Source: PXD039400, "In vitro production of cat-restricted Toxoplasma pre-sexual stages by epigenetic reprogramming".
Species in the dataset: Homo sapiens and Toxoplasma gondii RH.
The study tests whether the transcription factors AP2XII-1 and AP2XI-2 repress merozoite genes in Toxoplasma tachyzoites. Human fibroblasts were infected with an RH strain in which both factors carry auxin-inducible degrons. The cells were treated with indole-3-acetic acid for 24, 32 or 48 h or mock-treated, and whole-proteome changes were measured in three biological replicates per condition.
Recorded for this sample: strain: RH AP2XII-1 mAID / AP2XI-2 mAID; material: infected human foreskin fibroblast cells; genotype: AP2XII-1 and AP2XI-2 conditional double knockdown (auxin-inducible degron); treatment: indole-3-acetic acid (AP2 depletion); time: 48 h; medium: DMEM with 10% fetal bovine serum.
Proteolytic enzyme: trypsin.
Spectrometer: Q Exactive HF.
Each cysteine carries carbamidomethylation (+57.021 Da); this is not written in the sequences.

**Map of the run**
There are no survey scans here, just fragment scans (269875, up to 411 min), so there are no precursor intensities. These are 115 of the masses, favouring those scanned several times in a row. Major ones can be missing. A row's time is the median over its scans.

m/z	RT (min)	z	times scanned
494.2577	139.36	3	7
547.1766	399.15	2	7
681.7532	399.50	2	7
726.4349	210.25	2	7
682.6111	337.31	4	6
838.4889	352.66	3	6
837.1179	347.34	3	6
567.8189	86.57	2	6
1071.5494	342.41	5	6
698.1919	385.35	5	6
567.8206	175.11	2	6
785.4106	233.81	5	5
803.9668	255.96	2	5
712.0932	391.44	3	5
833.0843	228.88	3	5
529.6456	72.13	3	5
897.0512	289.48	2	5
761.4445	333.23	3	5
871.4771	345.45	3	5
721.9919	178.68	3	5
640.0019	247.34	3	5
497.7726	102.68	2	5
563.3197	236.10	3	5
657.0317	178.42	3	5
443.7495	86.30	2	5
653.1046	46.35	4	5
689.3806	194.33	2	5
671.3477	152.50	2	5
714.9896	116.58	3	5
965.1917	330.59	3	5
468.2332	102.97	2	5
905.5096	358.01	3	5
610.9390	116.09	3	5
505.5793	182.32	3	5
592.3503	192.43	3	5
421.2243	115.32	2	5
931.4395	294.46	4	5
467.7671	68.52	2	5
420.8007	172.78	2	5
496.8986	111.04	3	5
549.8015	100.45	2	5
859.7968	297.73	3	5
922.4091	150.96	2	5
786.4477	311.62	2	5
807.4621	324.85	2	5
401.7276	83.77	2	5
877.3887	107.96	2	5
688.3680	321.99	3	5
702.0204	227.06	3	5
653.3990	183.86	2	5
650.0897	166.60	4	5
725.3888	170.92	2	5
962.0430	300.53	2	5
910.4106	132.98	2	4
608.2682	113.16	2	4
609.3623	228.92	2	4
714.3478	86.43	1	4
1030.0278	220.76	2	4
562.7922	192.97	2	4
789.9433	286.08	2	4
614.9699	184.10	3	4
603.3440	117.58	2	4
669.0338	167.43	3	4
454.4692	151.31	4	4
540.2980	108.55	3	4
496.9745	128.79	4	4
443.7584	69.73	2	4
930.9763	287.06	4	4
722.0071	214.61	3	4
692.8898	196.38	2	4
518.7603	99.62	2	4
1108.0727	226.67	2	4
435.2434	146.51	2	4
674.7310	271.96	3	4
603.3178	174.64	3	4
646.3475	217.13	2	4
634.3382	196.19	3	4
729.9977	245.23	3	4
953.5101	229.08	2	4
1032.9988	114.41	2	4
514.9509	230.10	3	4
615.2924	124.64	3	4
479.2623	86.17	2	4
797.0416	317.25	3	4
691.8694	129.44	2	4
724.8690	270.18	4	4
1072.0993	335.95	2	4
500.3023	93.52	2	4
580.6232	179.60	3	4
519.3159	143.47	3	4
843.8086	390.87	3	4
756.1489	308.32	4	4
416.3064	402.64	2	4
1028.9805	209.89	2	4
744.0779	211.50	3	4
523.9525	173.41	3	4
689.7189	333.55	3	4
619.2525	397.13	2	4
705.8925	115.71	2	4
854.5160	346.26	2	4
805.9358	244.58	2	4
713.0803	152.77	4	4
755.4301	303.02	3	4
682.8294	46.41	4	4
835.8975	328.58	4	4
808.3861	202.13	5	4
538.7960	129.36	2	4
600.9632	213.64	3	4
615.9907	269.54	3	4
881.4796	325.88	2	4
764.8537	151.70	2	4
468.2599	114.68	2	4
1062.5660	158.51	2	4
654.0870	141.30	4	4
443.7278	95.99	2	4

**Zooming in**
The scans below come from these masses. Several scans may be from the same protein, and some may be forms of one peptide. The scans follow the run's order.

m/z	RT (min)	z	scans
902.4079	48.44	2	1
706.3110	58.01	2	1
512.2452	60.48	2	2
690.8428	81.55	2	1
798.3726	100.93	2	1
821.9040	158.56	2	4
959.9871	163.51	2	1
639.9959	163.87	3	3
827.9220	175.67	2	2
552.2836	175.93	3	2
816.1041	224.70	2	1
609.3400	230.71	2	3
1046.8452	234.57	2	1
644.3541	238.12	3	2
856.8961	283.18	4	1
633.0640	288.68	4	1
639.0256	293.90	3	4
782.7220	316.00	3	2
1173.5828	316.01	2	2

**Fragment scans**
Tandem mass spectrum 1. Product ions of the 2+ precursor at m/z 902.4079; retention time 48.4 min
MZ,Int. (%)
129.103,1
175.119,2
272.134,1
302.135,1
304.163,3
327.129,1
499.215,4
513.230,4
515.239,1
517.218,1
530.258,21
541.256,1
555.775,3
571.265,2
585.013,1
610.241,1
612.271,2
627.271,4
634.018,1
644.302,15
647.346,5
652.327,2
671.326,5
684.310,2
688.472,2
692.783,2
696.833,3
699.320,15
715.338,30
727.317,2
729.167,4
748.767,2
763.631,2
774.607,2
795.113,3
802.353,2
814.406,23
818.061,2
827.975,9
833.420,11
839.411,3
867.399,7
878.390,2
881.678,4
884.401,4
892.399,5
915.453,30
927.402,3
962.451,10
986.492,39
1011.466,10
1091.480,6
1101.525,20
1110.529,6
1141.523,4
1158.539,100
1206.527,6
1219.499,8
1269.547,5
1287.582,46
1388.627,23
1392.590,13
Fragment ions: y1 +R at 175.119, y2 +E at 304.163, y4 +PE at 530.258, y5 +N at 644.302, y6 +A at 715.338, y7 +V at 814.406, y8 +T at 915.453, y9 +A at 986.492, y10 +D at 1101.525, y11 +G at 1158.539, y12 +E at 1287.582, y13 +T at 1388.627, b3 +SDV at 302.135, y4-17 at 513.230, y5-17 at 627.271, y11-17 at 1141.523, y11-17^2 at 571.265, b5-18 at 499.215
Rank 1: SDVNTEGDATVANPEER
Chance of being right: 0.99

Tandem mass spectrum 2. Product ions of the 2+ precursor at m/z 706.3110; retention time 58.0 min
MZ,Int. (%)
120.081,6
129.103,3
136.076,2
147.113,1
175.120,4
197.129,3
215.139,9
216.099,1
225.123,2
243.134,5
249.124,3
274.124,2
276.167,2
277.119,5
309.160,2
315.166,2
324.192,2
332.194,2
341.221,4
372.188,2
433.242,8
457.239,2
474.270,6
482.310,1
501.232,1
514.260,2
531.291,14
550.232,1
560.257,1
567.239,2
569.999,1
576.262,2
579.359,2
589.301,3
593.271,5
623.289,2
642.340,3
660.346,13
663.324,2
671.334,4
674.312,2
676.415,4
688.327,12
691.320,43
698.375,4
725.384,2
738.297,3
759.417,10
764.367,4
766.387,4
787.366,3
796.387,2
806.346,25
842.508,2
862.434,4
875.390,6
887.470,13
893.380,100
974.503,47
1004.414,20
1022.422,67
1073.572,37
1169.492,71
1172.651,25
Fragment ions: y1 +R at 175.120, y2 +T at 276.167, y4 +PT at 474.270, y5 +G at 531.291, y6 +C at 691.320, y7 +D at 806.346, y8 +S at 893.380, y9 +E at 1022.422, y10 +F at 1169.492, b2 +EL at 243.134, y4-17 at 457.239, y5-17 at 514.260, y9-18 at 1004.414, b2-18 at 225.123, b4-18 at 501.232, a2 at 215.139, int FE-28 at 249.124, int FE at 277.119, imm(F) at 120.081
Rank 1: ELFESDCGPTTR
Chance of being right: 0.99

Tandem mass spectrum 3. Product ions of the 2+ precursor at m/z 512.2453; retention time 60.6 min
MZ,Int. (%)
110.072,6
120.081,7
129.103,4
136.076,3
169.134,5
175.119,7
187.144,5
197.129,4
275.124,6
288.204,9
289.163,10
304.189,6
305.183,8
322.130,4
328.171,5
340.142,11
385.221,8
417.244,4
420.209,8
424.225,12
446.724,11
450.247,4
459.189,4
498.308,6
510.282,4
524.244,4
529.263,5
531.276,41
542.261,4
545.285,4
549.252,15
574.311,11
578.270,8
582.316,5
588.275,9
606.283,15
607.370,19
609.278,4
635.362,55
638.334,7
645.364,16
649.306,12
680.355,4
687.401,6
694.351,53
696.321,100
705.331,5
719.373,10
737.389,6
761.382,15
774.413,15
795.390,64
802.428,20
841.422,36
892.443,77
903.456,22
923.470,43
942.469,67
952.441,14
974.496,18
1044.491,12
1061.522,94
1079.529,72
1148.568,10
Fragment ions: y3 +TGK at 305.183, y4 +D at 420.209, y5 +E at 549.252, y6 +F at 696.321, y7 +V at 795.390, y8 +P at 892.443, y8^2 at 446.724, b3 +MPV at 328.171, y1-18 at 129.103, imm(F) at 120.081
Rank 1: MPVFEDTGK
Chance of being right: 0.99

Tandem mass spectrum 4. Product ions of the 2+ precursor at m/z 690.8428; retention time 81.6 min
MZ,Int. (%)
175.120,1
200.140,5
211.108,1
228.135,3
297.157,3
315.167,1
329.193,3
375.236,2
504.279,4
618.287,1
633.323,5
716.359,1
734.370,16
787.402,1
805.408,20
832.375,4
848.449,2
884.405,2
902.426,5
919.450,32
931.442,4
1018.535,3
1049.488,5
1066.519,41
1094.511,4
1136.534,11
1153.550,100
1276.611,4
Fragment ions: y1 +R at 175.120, y3 +SI at 375.236, y4 +E at 504.279, y5 +E at 633.323, y6 +T at 734.370, y7 +A at 805.408, y8 +N at 919.450, y9 +F at 1066.519, y10 +S at 1153.550, b2 +NL at 228.135, b3 +S at 315.167, y6-18 at 716.359, y7-18 at 787.402, y8-17 at 902.426, y9-17 at 1049.488, y10-17 at 1136.534, b2-17 at 211.108, b3-18 at 297.157, a2 at 200.140
Rank 1: NLSFNATEESIR
Chance of being right: 0.99

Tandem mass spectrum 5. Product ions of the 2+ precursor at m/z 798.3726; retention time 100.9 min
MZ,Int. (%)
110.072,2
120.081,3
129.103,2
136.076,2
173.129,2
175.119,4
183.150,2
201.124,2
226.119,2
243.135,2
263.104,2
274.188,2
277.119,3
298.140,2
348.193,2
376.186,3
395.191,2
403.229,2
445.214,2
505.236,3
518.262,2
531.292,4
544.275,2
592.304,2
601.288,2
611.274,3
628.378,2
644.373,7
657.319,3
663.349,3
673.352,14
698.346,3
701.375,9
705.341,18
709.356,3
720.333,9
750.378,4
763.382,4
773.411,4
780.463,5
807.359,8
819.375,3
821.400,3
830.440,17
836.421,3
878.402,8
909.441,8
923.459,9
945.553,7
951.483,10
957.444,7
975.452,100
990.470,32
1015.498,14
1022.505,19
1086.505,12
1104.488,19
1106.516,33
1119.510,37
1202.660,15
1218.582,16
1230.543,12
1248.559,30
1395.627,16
Fragment ions: y1 +R at 175.119, y2 +V at 274.188, y3 +E at 403.229, y4 +Q at 531.292, y5 +I at 644.373, y6 +E at 773.411, y7 +G at 830.440, y8 +C at 990.470, y9 +E at 1119.510, y10 +E at 1248.559, y11 +F at 1395.627, b2 +SL at 201.124, b3 +F at 348.193, y10-18 at 1230.543, a2 at 173.129, imm(F) at 120.081
Rank 1: SLFEECGEIQEVR
Chance of being right: 0.99
Likely co-fragmented peptide: FDILEPASGGTASGDR [z=2] - b2 at 263.104, b3 at 376.186, y5 at 505.236, y8 at 720.333, y9 at 807.359, y10 at 878.402, y11 at 975.452, y12 at 1104.488

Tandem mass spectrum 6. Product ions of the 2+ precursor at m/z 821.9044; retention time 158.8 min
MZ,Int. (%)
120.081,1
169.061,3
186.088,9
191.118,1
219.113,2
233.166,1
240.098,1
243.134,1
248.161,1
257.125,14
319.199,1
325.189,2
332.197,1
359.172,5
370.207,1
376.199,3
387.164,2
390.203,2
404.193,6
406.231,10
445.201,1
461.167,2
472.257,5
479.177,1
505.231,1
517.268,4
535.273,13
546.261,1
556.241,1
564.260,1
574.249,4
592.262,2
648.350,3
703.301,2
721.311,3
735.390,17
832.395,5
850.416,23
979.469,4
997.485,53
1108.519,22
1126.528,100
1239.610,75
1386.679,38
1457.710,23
Fragment ions: y2 +TK at 248.161, y3 +A at 319.199, y4 +S at 406.231, y5 +E at 535.273, y7 +SI at 735.390, y8 +D at 850.416, y9 +F at 997.485, y10 +E at 1126.528, y11 +I at 1239.610, y12 +F at 1386.679, y13 +A at 1457.710, b2 +GQ at 186.088, b3 +A at 257.125, b4 +F at 404.193, y9-18 at 979.469, b2-17 at 169.061, b3-17 at 240.098, b4-17 at 387.164, a4 at 376.199, int AF-28 at 191.118, int AF at 219.113, int IE at 243.134, int AFI at 332.197, int FIE at 390.203, int EFDS at 479.177, int IEFD at 505.231, imm(F) at 120.081
Rank 1: GQAFIEFDSIESATK
Chance of being right: 0.99

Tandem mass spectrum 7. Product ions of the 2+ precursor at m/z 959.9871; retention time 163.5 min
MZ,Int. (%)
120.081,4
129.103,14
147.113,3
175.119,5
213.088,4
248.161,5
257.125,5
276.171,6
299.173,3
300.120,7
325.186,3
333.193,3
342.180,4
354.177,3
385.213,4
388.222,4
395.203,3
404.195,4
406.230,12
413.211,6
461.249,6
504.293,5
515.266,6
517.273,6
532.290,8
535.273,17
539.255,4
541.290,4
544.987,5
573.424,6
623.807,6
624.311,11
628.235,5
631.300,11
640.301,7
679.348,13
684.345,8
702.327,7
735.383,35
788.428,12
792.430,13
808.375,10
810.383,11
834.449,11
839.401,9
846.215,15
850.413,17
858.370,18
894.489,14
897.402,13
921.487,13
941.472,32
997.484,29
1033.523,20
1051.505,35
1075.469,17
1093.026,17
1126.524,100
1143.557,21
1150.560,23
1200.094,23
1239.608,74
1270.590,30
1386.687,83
Fragment ions: y1 +K at 147.113, y2 +T at 248.161, y4 +SA at 406.230, y5 +E at 535.273, y7 +SI at 735.383, y8 +D at 850.413, y9 +F at 997.484, y10 +E at 1126.524, y11 +I at 1239.608, y12 +F at 1386.687, b2 +FK at 276.171, b3 +G at 333.193, b4 +Q at 461.249, b5 +A at 532.290, b6 +F at 679.348, b7 +I at 792.430, b8 +E at 921.487, b11 +FDS at 1270.590, y1-18 at 129.103, y4-18 at 388.222, b5-17 at 515.266, b9-17 at 1051.505, a5 at 504.293, int GQA at 257.125, int GQAF at 404.195, imm(F) at 120.081
Rank 1: FKGQAFIEFDSIESATK selected as M+1
Chance of being right: 0.99

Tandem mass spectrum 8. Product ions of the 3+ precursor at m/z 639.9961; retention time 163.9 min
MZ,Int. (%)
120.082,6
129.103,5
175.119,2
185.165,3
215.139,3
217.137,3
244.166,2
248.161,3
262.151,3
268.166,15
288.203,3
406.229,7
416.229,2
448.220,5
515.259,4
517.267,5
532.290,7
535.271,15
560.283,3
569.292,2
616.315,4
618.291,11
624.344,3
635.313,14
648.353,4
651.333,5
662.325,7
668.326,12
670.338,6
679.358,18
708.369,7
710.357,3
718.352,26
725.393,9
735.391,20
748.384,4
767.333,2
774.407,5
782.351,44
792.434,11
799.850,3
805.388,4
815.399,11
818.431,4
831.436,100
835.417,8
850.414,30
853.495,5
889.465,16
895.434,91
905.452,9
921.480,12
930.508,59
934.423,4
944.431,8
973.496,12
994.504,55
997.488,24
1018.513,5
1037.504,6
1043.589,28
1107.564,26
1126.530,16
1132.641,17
Against scan 6, this peptide measures about 275.17 Da heavier. Recurring here: scan 6's y2, y4, y5, y7, y8, y9 and y10. Moved by the same mass: that scan's b3 to 532.290 (b5 here), b4 to 679.358 (b6 here).
Fragment ions: y2 +TK at 248.161, y4 +SA at 406.229, y5 +E at 535.271, y6 +I at 648.353, y7 +S at 735.391, y8 +D at 850.414, y9 +F at 997.488, y10 +E at 1126.530, b5 at 532.290, b6 +F at 679.358, b7 +I at 792.434, b8 +E at 921.480, y1-18 at 129.103, y5-18 at 517.267, y7-17 at 718.352, b5-17 at 515.259, b6-17 at 662.325, imm(F) at 120.082
Rank 1: FKGQAFIEFDSIESATK
Chance of being right: 0.99

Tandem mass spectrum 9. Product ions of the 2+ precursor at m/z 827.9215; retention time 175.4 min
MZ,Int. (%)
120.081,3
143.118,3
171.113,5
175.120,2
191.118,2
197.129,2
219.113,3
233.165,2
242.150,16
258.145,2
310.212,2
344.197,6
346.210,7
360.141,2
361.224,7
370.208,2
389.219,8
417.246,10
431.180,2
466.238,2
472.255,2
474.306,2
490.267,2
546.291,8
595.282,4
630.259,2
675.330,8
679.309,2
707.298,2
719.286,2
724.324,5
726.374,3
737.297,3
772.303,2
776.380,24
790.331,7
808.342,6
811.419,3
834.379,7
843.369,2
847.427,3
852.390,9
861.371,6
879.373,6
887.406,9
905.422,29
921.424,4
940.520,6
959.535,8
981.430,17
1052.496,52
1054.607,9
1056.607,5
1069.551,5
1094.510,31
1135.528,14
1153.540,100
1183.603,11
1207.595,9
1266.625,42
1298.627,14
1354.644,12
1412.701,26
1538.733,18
Fragment ions: y3 +AQK at 346.210, y4 +A at 417.246, y5 +E at 546.291, y6 +E at 675.330, y7 +T at 776.380, y8 +E at 905.422, y9 +F at 1052.496, y10 +T at 1153.540, y11 +I at 1266.625, b2 +GI at 171.113, b3 +A at 242.150, b4 +F at 389.219, y2-17 at 258.145, y8-18 at 887.406, y10-18 at 1135.528, a2 at 143.118, a4 at 361.224, int AF-28 at 191.118, int AF at 219.113, int ETE at 360.141, int TEEA at 431.180, imm(F) at 120.081
Rank 1: GIAFITFETEEAAQK
Chance of being right: 0.99
Likely co-fragmented peptide: LQQLFNHTM[+15.9949]FILEQEEYQR [z=3] - y1 at 175.120, b3 at 370.208, y3 at 466.238, y4 at 595.282, y5 at 724.324, y6 at 852.390, y7 at 981.430, y8 at 1094.510, y9 at 1207.595

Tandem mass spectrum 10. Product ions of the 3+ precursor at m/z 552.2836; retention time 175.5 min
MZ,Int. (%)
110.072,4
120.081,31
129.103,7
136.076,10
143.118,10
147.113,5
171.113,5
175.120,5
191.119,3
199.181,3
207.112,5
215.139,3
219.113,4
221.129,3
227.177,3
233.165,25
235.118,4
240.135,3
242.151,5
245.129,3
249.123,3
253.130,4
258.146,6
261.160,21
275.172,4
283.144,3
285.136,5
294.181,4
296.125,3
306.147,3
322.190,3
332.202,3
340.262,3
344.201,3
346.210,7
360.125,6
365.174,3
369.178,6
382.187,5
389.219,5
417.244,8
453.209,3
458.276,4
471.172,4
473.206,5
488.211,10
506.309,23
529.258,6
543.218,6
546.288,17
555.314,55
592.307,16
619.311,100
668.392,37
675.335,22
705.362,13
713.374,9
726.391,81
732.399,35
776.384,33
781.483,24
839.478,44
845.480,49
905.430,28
The same neutral mass as scan 9, in a different charge state and at about the same time. Shared peaks include that scan's b3, b4, y3, y4, y5, y6, y7 and y8.
Fragment ions: y1 +K at 147.113, y2 +Q at 275.172, y3 +A at 346.210, y4 +A at 417.244, y5 +E at 546.288, y6 +E at 675.335, y7 +T at 776.384, y8 +E at 905.430, y8^2 at 453.209, b2 +GI at 171.113, b3 +A at 242.151, b4 +F at 389.219, y1-18 at 129.103, y2-17 at 258.146, y5-17 at 529.258, a2 at 143.118, imm(F) at 120.081
Rank 1: GIAFITFETEEAAQK
Chance of being right: 0.99

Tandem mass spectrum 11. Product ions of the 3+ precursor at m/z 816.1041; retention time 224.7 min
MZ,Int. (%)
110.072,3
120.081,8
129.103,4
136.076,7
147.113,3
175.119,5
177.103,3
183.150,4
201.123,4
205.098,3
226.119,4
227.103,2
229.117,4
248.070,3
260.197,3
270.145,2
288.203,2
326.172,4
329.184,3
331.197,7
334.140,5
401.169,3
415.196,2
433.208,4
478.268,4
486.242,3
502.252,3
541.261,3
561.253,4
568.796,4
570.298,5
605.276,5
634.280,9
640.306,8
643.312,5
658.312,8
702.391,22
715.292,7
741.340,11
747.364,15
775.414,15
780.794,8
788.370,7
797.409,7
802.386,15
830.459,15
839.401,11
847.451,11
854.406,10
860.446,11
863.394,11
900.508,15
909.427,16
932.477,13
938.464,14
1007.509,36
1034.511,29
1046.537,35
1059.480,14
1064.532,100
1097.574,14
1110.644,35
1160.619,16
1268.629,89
Fragment ions: no ion series assigned
Rank 1: unidentified

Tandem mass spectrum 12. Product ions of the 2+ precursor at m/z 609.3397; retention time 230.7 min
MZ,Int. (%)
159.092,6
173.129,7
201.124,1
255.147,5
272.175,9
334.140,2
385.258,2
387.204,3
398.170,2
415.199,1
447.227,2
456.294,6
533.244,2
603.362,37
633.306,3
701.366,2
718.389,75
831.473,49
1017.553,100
Fragment ions: y2 +PR at 272.175, y3 +L at 385.258, y4 +A at 456.294, y5 +F at 603.362, y6 +D at 718.389, y7 +I at 831.473, y8 +W at 1017.553, b2 +TV at 201.124, b3 +W at 387.204, y2-17 at 255.147, y6-17 at 701.366, a2 at 173.129, int DFA at 334.140, int WID at 415.199, int IDFA at 447.227, imm(W) at 159.092
Rank 1: TVWIDFALPR
Chance of being right: 0.99

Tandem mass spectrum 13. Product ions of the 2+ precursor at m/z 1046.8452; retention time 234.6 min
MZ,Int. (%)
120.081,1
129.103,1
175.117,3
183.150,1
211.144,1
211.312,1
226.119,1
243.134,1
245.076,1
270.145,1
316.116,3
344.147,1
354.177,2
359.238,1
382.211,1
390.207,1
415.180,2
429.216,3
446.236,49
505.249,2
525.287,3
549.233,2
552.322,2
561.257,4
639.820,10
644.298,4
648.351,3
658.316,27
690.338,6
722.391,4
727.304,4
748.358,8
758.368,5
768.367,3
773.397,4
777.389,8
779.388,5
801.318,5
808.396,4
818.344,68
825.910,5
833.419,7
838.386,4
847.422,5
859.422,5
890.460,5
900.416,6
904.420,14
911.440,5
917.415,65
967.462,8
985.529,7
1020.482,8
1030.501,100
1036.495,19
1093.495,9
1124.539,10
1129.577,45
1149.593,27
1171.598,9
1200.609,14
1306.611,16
Fragment ions: no ion series assigned
Rank 1: not identified

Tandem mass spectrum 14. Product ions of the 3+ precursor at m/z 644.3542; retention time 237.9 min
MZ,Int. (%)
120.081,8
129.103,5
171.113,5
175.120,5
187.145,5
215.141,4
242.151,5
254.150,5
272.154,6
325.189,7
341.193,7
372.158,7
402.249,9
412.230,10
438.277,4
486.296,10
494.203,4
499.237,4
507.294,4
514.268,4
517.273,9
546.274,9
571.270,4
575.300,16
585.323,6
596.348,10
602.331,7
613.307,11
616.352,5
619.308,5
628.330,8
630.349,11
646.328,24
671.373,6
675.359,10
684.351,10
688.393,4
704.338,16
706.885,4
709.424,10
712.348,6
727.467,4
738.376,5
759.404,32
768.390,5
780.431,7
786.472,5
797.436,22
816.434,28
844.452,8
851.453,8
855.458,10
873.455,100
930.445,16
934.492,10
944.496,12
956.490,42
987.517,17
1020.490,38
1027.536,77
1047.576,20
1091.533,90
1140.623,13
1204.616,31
Fragment ions: y3 +GHK at 341.193, y4 +A at 412.230, y5 +Y at 575.300, y6 +A at 646.328, y7 +L at 759.404, y8 +G at 816.434, y9 +G at 873.455, y10 +M[+15.9949] at 1020.490, y11 +A at 1091.533, y11^2 at 546.274, y12 +L at 1204.616, y15^2 +ASL at 738.376, b2 +IG at 171.113, b3 +A at 242.151, y1-18 at 129.103, y10-64 at 956.490, y11-64 at 1027.536, y11-64^2 at 514.268, y12-64 at 1140.623, b4-18 at 325.189, b5-18 at 438.277, b7-18 at 596.348, b8-18 at 709.424, int TI-28 at 187.145, int TI at 215.141
Rank 1: IGATIASLLAM[+15.9949]GGLAYAGHK
Chance of being right: 0.99
Likely co-fragmented peptide: KNAPCILFIDEIDAVGR [z=3] - y1 at 175.120, y4 at 402.249, y5 at 517.273, b5 at 571.270, b6 at 684.351, b7 at 797.436, b8 at 944.496, y9 at 987.517

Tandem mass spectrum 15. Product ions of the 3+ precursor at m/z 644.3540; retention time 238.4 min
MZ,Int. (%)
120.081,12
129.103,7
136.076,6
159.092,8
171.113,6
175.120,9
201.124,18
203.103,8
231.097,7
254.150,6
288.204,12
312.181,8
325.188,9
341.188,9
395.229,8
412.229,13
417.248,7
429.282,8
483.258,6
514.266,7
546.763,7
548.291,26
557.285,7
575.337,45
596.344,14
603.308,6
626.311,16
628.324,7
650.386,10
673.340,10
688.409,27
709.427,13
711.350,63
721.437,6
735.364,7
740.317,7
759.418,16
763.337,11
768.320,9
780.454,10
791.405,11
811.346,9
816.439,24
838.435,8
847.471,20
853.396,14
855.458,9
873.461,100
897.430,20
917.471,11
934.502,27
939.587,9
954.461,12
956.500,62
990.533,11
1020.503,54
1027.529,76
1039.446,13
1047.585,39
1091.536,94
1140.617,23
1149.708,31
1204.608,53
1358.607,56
The same precursor as scan 14. The peaks in common include scan 14's b2, y4, y7, y8, y9, y10, y11 and y12.
Fragment ions: y4 at 412.229, y7 +LAY at 759.418, y8 +G at 816.439, y9 +G at 873.461, y10 +M[+15.9949] at 1020.503, y11 +A at 1091.536, y12 +L at 1204.608, b2 +IG at 171.113, y1-18 at 129.103, y10-64 at 956.500, y11-64 at 1027.529, y12-64 at 1140.617, b4-18 at 325.188, b7-18 at 596.344, b8-18 at 709.427, imm(Y) at 136.076
Rank 1: IGATIASLLAM[+15.9949]GGLAYAGHK
Chance of being right: 0.90

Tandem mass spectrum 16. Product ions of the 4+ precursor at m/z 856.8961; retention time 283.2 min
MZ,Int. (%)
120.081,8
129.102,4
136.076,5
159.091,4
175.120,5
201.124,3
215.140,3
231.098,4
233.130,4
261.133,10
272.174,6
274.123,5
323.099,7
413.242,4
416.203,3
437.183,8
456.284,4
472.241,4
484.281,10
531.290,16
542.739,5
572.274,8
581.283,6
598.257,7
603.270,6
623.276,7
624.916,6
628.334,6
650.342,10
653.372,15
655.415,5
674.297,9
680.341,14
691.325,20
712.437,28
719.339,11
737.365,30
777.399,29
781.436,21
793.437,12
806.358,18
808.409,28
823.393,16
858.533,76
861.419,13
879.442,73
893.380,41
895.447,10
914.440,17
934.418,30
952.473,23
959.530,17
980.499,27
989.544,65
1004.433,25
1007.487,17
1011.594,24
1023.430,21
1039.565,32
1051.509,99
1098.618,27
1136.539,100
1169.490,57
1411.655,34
Against scan 2, this peptide measures about 2012.95 Da heavier. Shared peaks include scan 2's y1, y5, y6, y7, y8 and y10.
Fragment ions: y1 +R at 175.120, y5 at 531.290, y6 +C at 691.325, y7 +D at 806.358, y8 +S at 893.380, y10 +FE at 1169.490, b2 +TE at 231.098, b18^2 at 1007.487, y6-17 at 674.297, imm(F) at 120.081, imm(Y) at 136.076
Rank 1: TEIFCGGLPYSTTESELKELFESDCGPTTR
Chance of being right: 0.90

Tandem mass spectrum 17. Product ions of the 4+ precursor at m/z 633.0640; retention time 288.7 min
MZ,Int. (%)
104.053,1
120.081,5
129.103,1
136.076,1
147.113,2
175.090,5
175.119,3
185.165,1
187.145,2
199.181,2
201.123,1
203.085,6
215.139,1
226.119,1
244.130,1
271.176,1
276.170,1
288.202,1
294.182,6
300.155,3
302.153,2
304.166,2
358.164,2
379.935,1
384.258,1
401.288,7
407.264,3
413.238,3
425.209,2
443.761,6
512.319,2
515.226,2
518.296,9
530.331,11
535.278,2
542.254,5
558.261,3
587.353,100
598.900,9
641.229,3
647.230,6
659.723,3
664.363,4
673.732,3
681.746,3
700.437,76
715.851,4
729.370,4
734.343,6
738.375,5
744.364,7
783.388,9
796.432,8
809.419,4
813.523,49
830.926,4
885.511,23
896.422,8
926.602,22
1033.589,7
Fragment ions: y1 +R at 175.119, y2 +I at 288.202, y3 +L at 401.288, y6 +PTT at 700.437, y7 +I at 813.523, y7^2 at 407.264, b2 +MA at 203.085, y2-17 at 271.176, y3-17 at 384.258, a2 at 175.090, int PTT at 300.155, int IPTT at 413.238, imm(M) at 104.053, imm(Y) at 136.076
Rank 1: MAYVVDLDDEYADTDIPTTLIR
Chance of being right: 0.85

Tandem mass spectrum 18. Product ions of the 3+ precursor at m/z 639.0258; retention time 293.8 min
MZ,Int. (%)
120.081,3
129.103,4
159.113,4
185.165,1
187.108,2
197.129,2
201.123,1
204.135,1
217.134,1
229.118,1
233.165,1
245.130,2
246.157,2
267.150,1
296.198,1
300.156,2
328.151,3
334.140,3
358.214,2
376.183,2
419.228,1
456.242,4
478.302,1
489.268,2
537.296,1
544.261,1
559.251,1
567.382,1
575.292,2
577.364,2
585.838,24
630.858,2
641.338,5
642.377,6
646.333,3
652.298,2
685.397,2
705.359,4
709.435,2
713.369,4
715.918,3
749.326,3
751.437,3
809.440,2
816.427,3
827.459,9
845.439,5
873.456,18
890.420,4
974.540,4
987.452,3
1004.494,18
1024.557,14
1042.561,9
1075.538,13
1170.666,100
Compared with scan 15, the neutral mass is about 15.98 Da lighter. Recurring here: scan 15's y8 and y9. Shifted by that mass: that scan's y11 to 1075.538.
Fragment ions: y5 at 575.292, y6 +A at 646.333, y8 +GL at 816.427, y9 +G at 873.456, y10 +M at 1004.494, y11 +A at 1075.538, y1-18 at 129.103, y2-17 at 267.150, y10-17 at 987.452, b8-18 at 709.435
Rank 1: IGATIASLLAMGGLAYAGHK
Chance of being right: 0.90

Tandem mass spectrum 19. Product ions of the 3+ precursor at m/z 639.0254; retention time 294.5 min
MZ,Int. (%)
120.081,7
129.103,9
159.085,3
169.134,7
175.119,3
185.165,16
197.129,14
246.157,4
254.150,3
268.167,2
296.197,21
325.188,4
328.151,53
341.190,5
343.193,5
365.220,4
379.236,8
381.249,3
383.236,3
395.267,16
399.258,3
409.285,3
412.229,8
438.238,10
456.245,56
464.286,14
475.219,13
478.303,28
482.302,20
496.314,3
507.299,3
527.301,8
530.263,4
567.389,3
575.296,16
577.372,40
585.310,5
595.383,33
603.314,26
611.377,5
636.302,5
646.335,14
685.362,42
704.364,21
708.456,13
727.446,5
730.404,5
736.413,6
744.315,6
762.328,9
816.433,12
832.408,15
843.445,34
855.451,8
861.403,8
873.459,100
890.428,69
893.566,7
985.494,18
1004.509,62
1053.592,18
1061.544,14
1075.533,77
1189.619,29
Same precursor as scan 18. Shared peaks include scan 18's y5, y6, y8, y9, y10 and y11.
Fragment ions: y3 +GHK at 341.190, y4 +A at 412.229, y5 +Y at 575.296, y6 +A at 646.335, y8 +GL at 816.433, y9 +G at 873.459, y10 +M at 1004.509, y11 +A at 1075.533, y15^2 at 730.404, b4 at 343.193, b8 at 727.446, y1-18 at 129.103, b4-18 at 325.188
Rank 1: IGATIASLLAMGGLAYAGHK
Chance of being right: 0.99

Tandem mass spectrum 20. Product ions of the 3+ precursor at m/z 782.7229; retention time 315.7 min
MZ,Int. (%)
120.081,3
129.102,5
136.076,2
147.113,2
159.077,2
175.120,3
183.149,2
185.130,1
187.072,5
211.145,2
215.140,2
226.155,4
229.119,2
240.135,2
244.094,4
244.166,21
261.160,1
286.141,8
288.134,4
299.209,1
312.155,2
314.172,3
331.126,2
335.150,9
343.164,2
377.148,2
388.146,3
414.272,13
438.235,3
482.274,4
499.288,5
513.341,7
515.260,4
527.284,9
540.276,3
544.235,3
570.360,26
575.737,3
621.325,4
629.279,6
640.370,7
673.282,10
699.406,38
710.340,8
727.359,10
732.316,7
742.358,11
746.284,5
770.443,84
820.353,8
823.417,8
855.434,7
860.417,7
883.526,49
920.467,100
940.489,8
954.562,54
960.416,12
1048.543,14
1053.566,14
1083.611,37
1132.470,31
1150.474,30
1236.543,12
Fragment ions: y1 +K at 147.113, y2 +P at 244.166, y4 +GL at 414.272, y5 +V at 513.341, y6 +G at 570.360, y7 +E at 699.406, y8 +A at 770.443, y9 +L at 883.526, y10 +A at 954.562, y11 +E at 1083.611, b2 +DA at 187.072, b3 +V at 286.141, b4 +G at 343.164, b6 +SN at 544.235, b7 +E at 673.282, b8 +F at 820.353, b11 +NDT at 1150.474, y1-18 at 129.102, y2-18 at 226.155, y13-18^2 at 640.370, b11-18 at 1132.470, a2 at 159.077, int LP-28 at 183.149, int AL at 185.130, int LP at 211.145, int TL at 215.140, int NE at 244.094, int LEA at 314.172, int SNE at 331.126, int FND at 377.148, int GSNE at 388.146, imm(F) at 120.081
Rank 1: DAVGSNEFNDTLEALAEGVGLPK
Chance of being right: 0.99

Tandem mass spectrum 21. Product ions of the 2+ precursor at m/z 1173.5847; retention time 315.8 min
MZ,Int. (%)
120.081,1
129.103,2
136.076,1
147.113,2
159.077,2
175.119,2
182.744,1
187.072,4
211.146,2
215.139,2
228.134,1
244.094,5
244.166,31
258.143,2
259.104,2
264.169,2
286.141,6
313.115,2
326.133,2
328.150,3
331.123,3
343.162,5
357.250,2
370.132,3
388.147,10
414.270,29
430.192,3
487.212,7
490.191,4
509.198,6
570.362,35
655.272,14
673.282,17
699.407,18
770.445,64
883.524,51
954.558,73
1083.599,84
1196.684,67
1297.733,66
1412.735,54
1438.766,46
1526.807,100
Same neutral mass as scan 20, at another charge and at about the same time. Shared peaks include that scan's y2, y4, y6, y7, y8, y9, y10 and y11.
Fragment ions: y1 +K at 147.113, y2 +P at 244.166, y3 +L at 357.250, y4 +G at 414.270, y6 +GV at 570.362, y7 +E at 699.407, y8 +A at 770.445, y9 +L at 883.524, y10 +A at 954.558, y11 +E at 1083.599, y12 +L at 1196.684, y13 +T at 1297.733, y15 +ND at 1526.807, b2 +DA at 187.072, b3 +V at 286.141, b4 +G at 343.162, b5 +S at 430.192, b7 +NE at 673.282, y1-18 at 129.103, b7-18 at 655.272, a2 at 159.077, a3 at 258.143, int LP at 211.146, int TL at 215.139, int AVG at 228.134, int NE at 244.094, int GSN at 259.104, int SNE-18 at 313.115, int SNE at 331.123, int GSNE at 388.147, imm(F) at 120.081
Rank 1: DAVGSNEFNDTLEALAEGVGLPK
Chance of being right: 0.99

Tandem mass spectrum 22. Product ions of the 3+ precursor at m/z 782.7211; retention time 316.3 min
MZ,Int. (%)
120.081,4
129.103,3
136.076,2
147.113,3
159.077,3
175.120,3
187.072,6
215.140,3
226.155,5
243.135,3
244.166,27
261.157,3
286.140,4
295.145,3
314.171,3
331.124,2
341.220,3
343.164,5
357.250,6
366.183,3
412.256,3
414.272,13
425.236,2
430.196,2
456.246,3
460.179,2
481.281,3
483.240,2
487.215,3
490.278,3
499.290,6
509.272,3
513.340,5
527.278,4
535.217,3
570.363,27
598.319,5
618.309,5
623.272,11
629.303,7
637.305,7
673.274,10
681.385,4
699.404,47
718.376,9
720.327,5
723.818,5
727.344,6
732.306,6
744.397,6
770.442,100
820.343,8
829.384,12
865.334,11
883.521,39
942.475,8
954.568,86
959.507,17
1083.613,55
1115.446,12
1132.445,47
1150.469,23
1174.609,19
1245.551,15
The same precursor as scan 20. Shared peaks include scan 20's y4, y5, y6, y7, y8, y9, y10 and y11.
Fragment ions: y1 +K at 147.113, y2 +P at 244.166, y3 +L at 357.250, y4 +G at 414.272, y5 +V at 513.340, y6 +G at 570.363, y7 +E at 699.404, y8 +A at 770.442, y9 +L at 883.521, y10 +A at 954.568, y11 +E at 1083.613, b2 +DA at 187.072, b3 +V at 286.140, b4 +G at 343.164, b5 +S at 430.196, b7 +NE at 673.274, b8 +F at 820.343, b11 +NDT at 1150.469, y1-18 at 129.103, y2-18 at 226.155, b11-18 at 1132.445, b12-18 at 1245.551, a2 at 159.077, int TL at 215.140, int LE at 243.135, int LEA at 314.171, int SNE at 331.124, imm(F) at 120.081
Rank 1: DAVGSNEFNDTLEALAEGVGLPK
Chance of being right: 0.99

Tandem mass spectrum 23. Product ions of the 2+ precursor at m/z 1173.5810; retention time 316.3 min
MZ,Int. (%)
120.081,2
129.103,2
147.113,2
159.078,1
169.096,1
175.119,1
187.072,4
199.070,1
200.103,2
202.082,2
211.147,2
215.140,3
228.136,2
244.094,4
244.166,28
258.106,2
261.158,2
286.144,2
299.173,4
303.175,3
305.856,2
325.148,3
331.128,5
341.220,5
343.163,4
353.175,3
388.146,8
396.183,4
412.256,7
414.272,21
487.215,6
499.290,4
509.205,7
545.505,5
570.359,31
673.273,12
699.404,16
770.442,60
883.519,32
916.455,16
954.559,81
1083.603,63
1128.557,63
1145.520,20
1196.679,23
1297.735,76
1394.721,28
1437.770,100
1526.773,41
The same neutral mass as scan 20, at another charge. The peaks in common include that scan's y2, y4, y6, y7, y8, y9, y10 and y11.
Fragment ions: y1 +K at 147.113, y2 +P at 244.166, y4 +GL at 414.272, y6 +GV at 570.359, y7 +E at 699.404, y8 +A at 770.442, y9 +L at 883.519, y10 +A at 954.559, y11 +E at 1083.603, y12 +L at 1196.679, y13 +T at 1297.735, b2 +DA at 187.072, b3 +V at 286.144, b4 +G at 343.163, b7 +SNE at 673.273, y1-18 at 129.103, b4-18 at 325.148, a2 at 159.078, int SN at 202.082, int TL at 215.140, int AVG at 228.136, int NE at 244.094, int AEG at 258.106, int SNE at 331.128, int GSNE at 388.146, imm(F) at 120.081
Rank 1: DAVGSNEFNDTLEALAEGVGLPK
Chance of being right: 0.99

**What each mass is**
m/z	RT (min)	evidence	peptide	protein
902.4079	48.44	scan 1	SDVNTEGDATVANPEER	Uncharacterized protein (A0A0F7VC54)
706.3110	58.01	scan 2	ELFESDCGPTTR	Nucleolar phosphoprotein nucleolin, putative (B6KL12)
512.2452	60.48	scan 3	MPVFEDTGK	Nucleolar phosphoprotein nucleolin, putative (B6KL12)
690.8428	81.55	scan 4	NLSFNATEESIR	Nucleolar phosphoprotein nucleolin, putative (B6KL12)
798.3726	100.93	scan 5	SLFEECGEIQEVR	Nucleolar phosphoprotein nucleolin, putative (B6KL12)
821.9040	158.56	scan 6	GQAFIEFDSIESATK	Nucleolar phosphoprotein nucleolin, putative (B6KL12)
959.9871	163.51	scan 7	FKGQAFIEFDSIESATK selected as M+1	Nucleolar phosphoprotein nucleolin, putative (B6KL12)
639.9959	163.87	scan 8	FKGQAFIEFDSIESATK	Nucleolar phosphoprotein nucleolin, putative (B6KL12)
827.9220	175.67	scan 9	GIAFITFETEEAAQK	Nucleolar phosphoprotein nucleolin, putative (B6KL12)
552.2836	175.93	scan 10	GIAFITFETEEAAQK	Nucleolar phosphoprotein nucleolin, putative (B6KL12)
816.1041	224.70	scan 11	unknown	-
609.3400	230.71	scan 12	TVWIDFALPR	Nucleolar phosphoprotein nucleolin, putative (B6KL12)
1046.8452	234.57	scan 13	unknown	-
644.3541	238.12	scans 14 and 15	IGATIASLLAM[+15.9949]GGLAYAGHK	Uncharacterized protein (A0A0F7VC54)
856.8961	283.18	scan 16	TEIFCGGLPYSTTESELKELFESDCGPTTR	Nucleolar phosphoprotein nucleolin, putative (B6KL12)
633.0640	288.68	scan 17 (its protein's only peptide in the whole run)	MAYVVDLDDEYADTDIPTTLIR	IK (rests on one peptide)
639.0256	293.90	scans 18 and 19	IGATIASLLAMGGLAYAGHK	Uncharacterized protein (A0A0F7VC54)
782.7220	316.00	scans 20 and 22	DAVGSNEFNDTLEALAEGVGLPK	Uncharacterized protein (A0A0F7VC54)
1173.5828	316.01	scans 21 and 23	DAVGSNEFNDTLEALAEGVGLPK	Uncharacterized protein (A0A0F7VC54)

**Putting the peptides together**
- Scans 1, 14, 15, 18, 19, 20, 21, 22 and 23: 3 peptides of Uncharacterized protein (BN1205_027880, A0A0F7VC54, Toxoplasma gondii). These scans cover residues 99-115, 166-188 and 405-424 of its 445 residues.
- Scans 2, 3, 4, 5, 6, 7, 8, 9, 10, 12 and 16: 9 peptides of Nucleolar phosphoprotein nucleolin, putative (BN1205_084960, B6KL12, Toxoplasma gondii). These scans cover residues 444-473, 481-495, 564-614 and 627-636 of its 705 residues.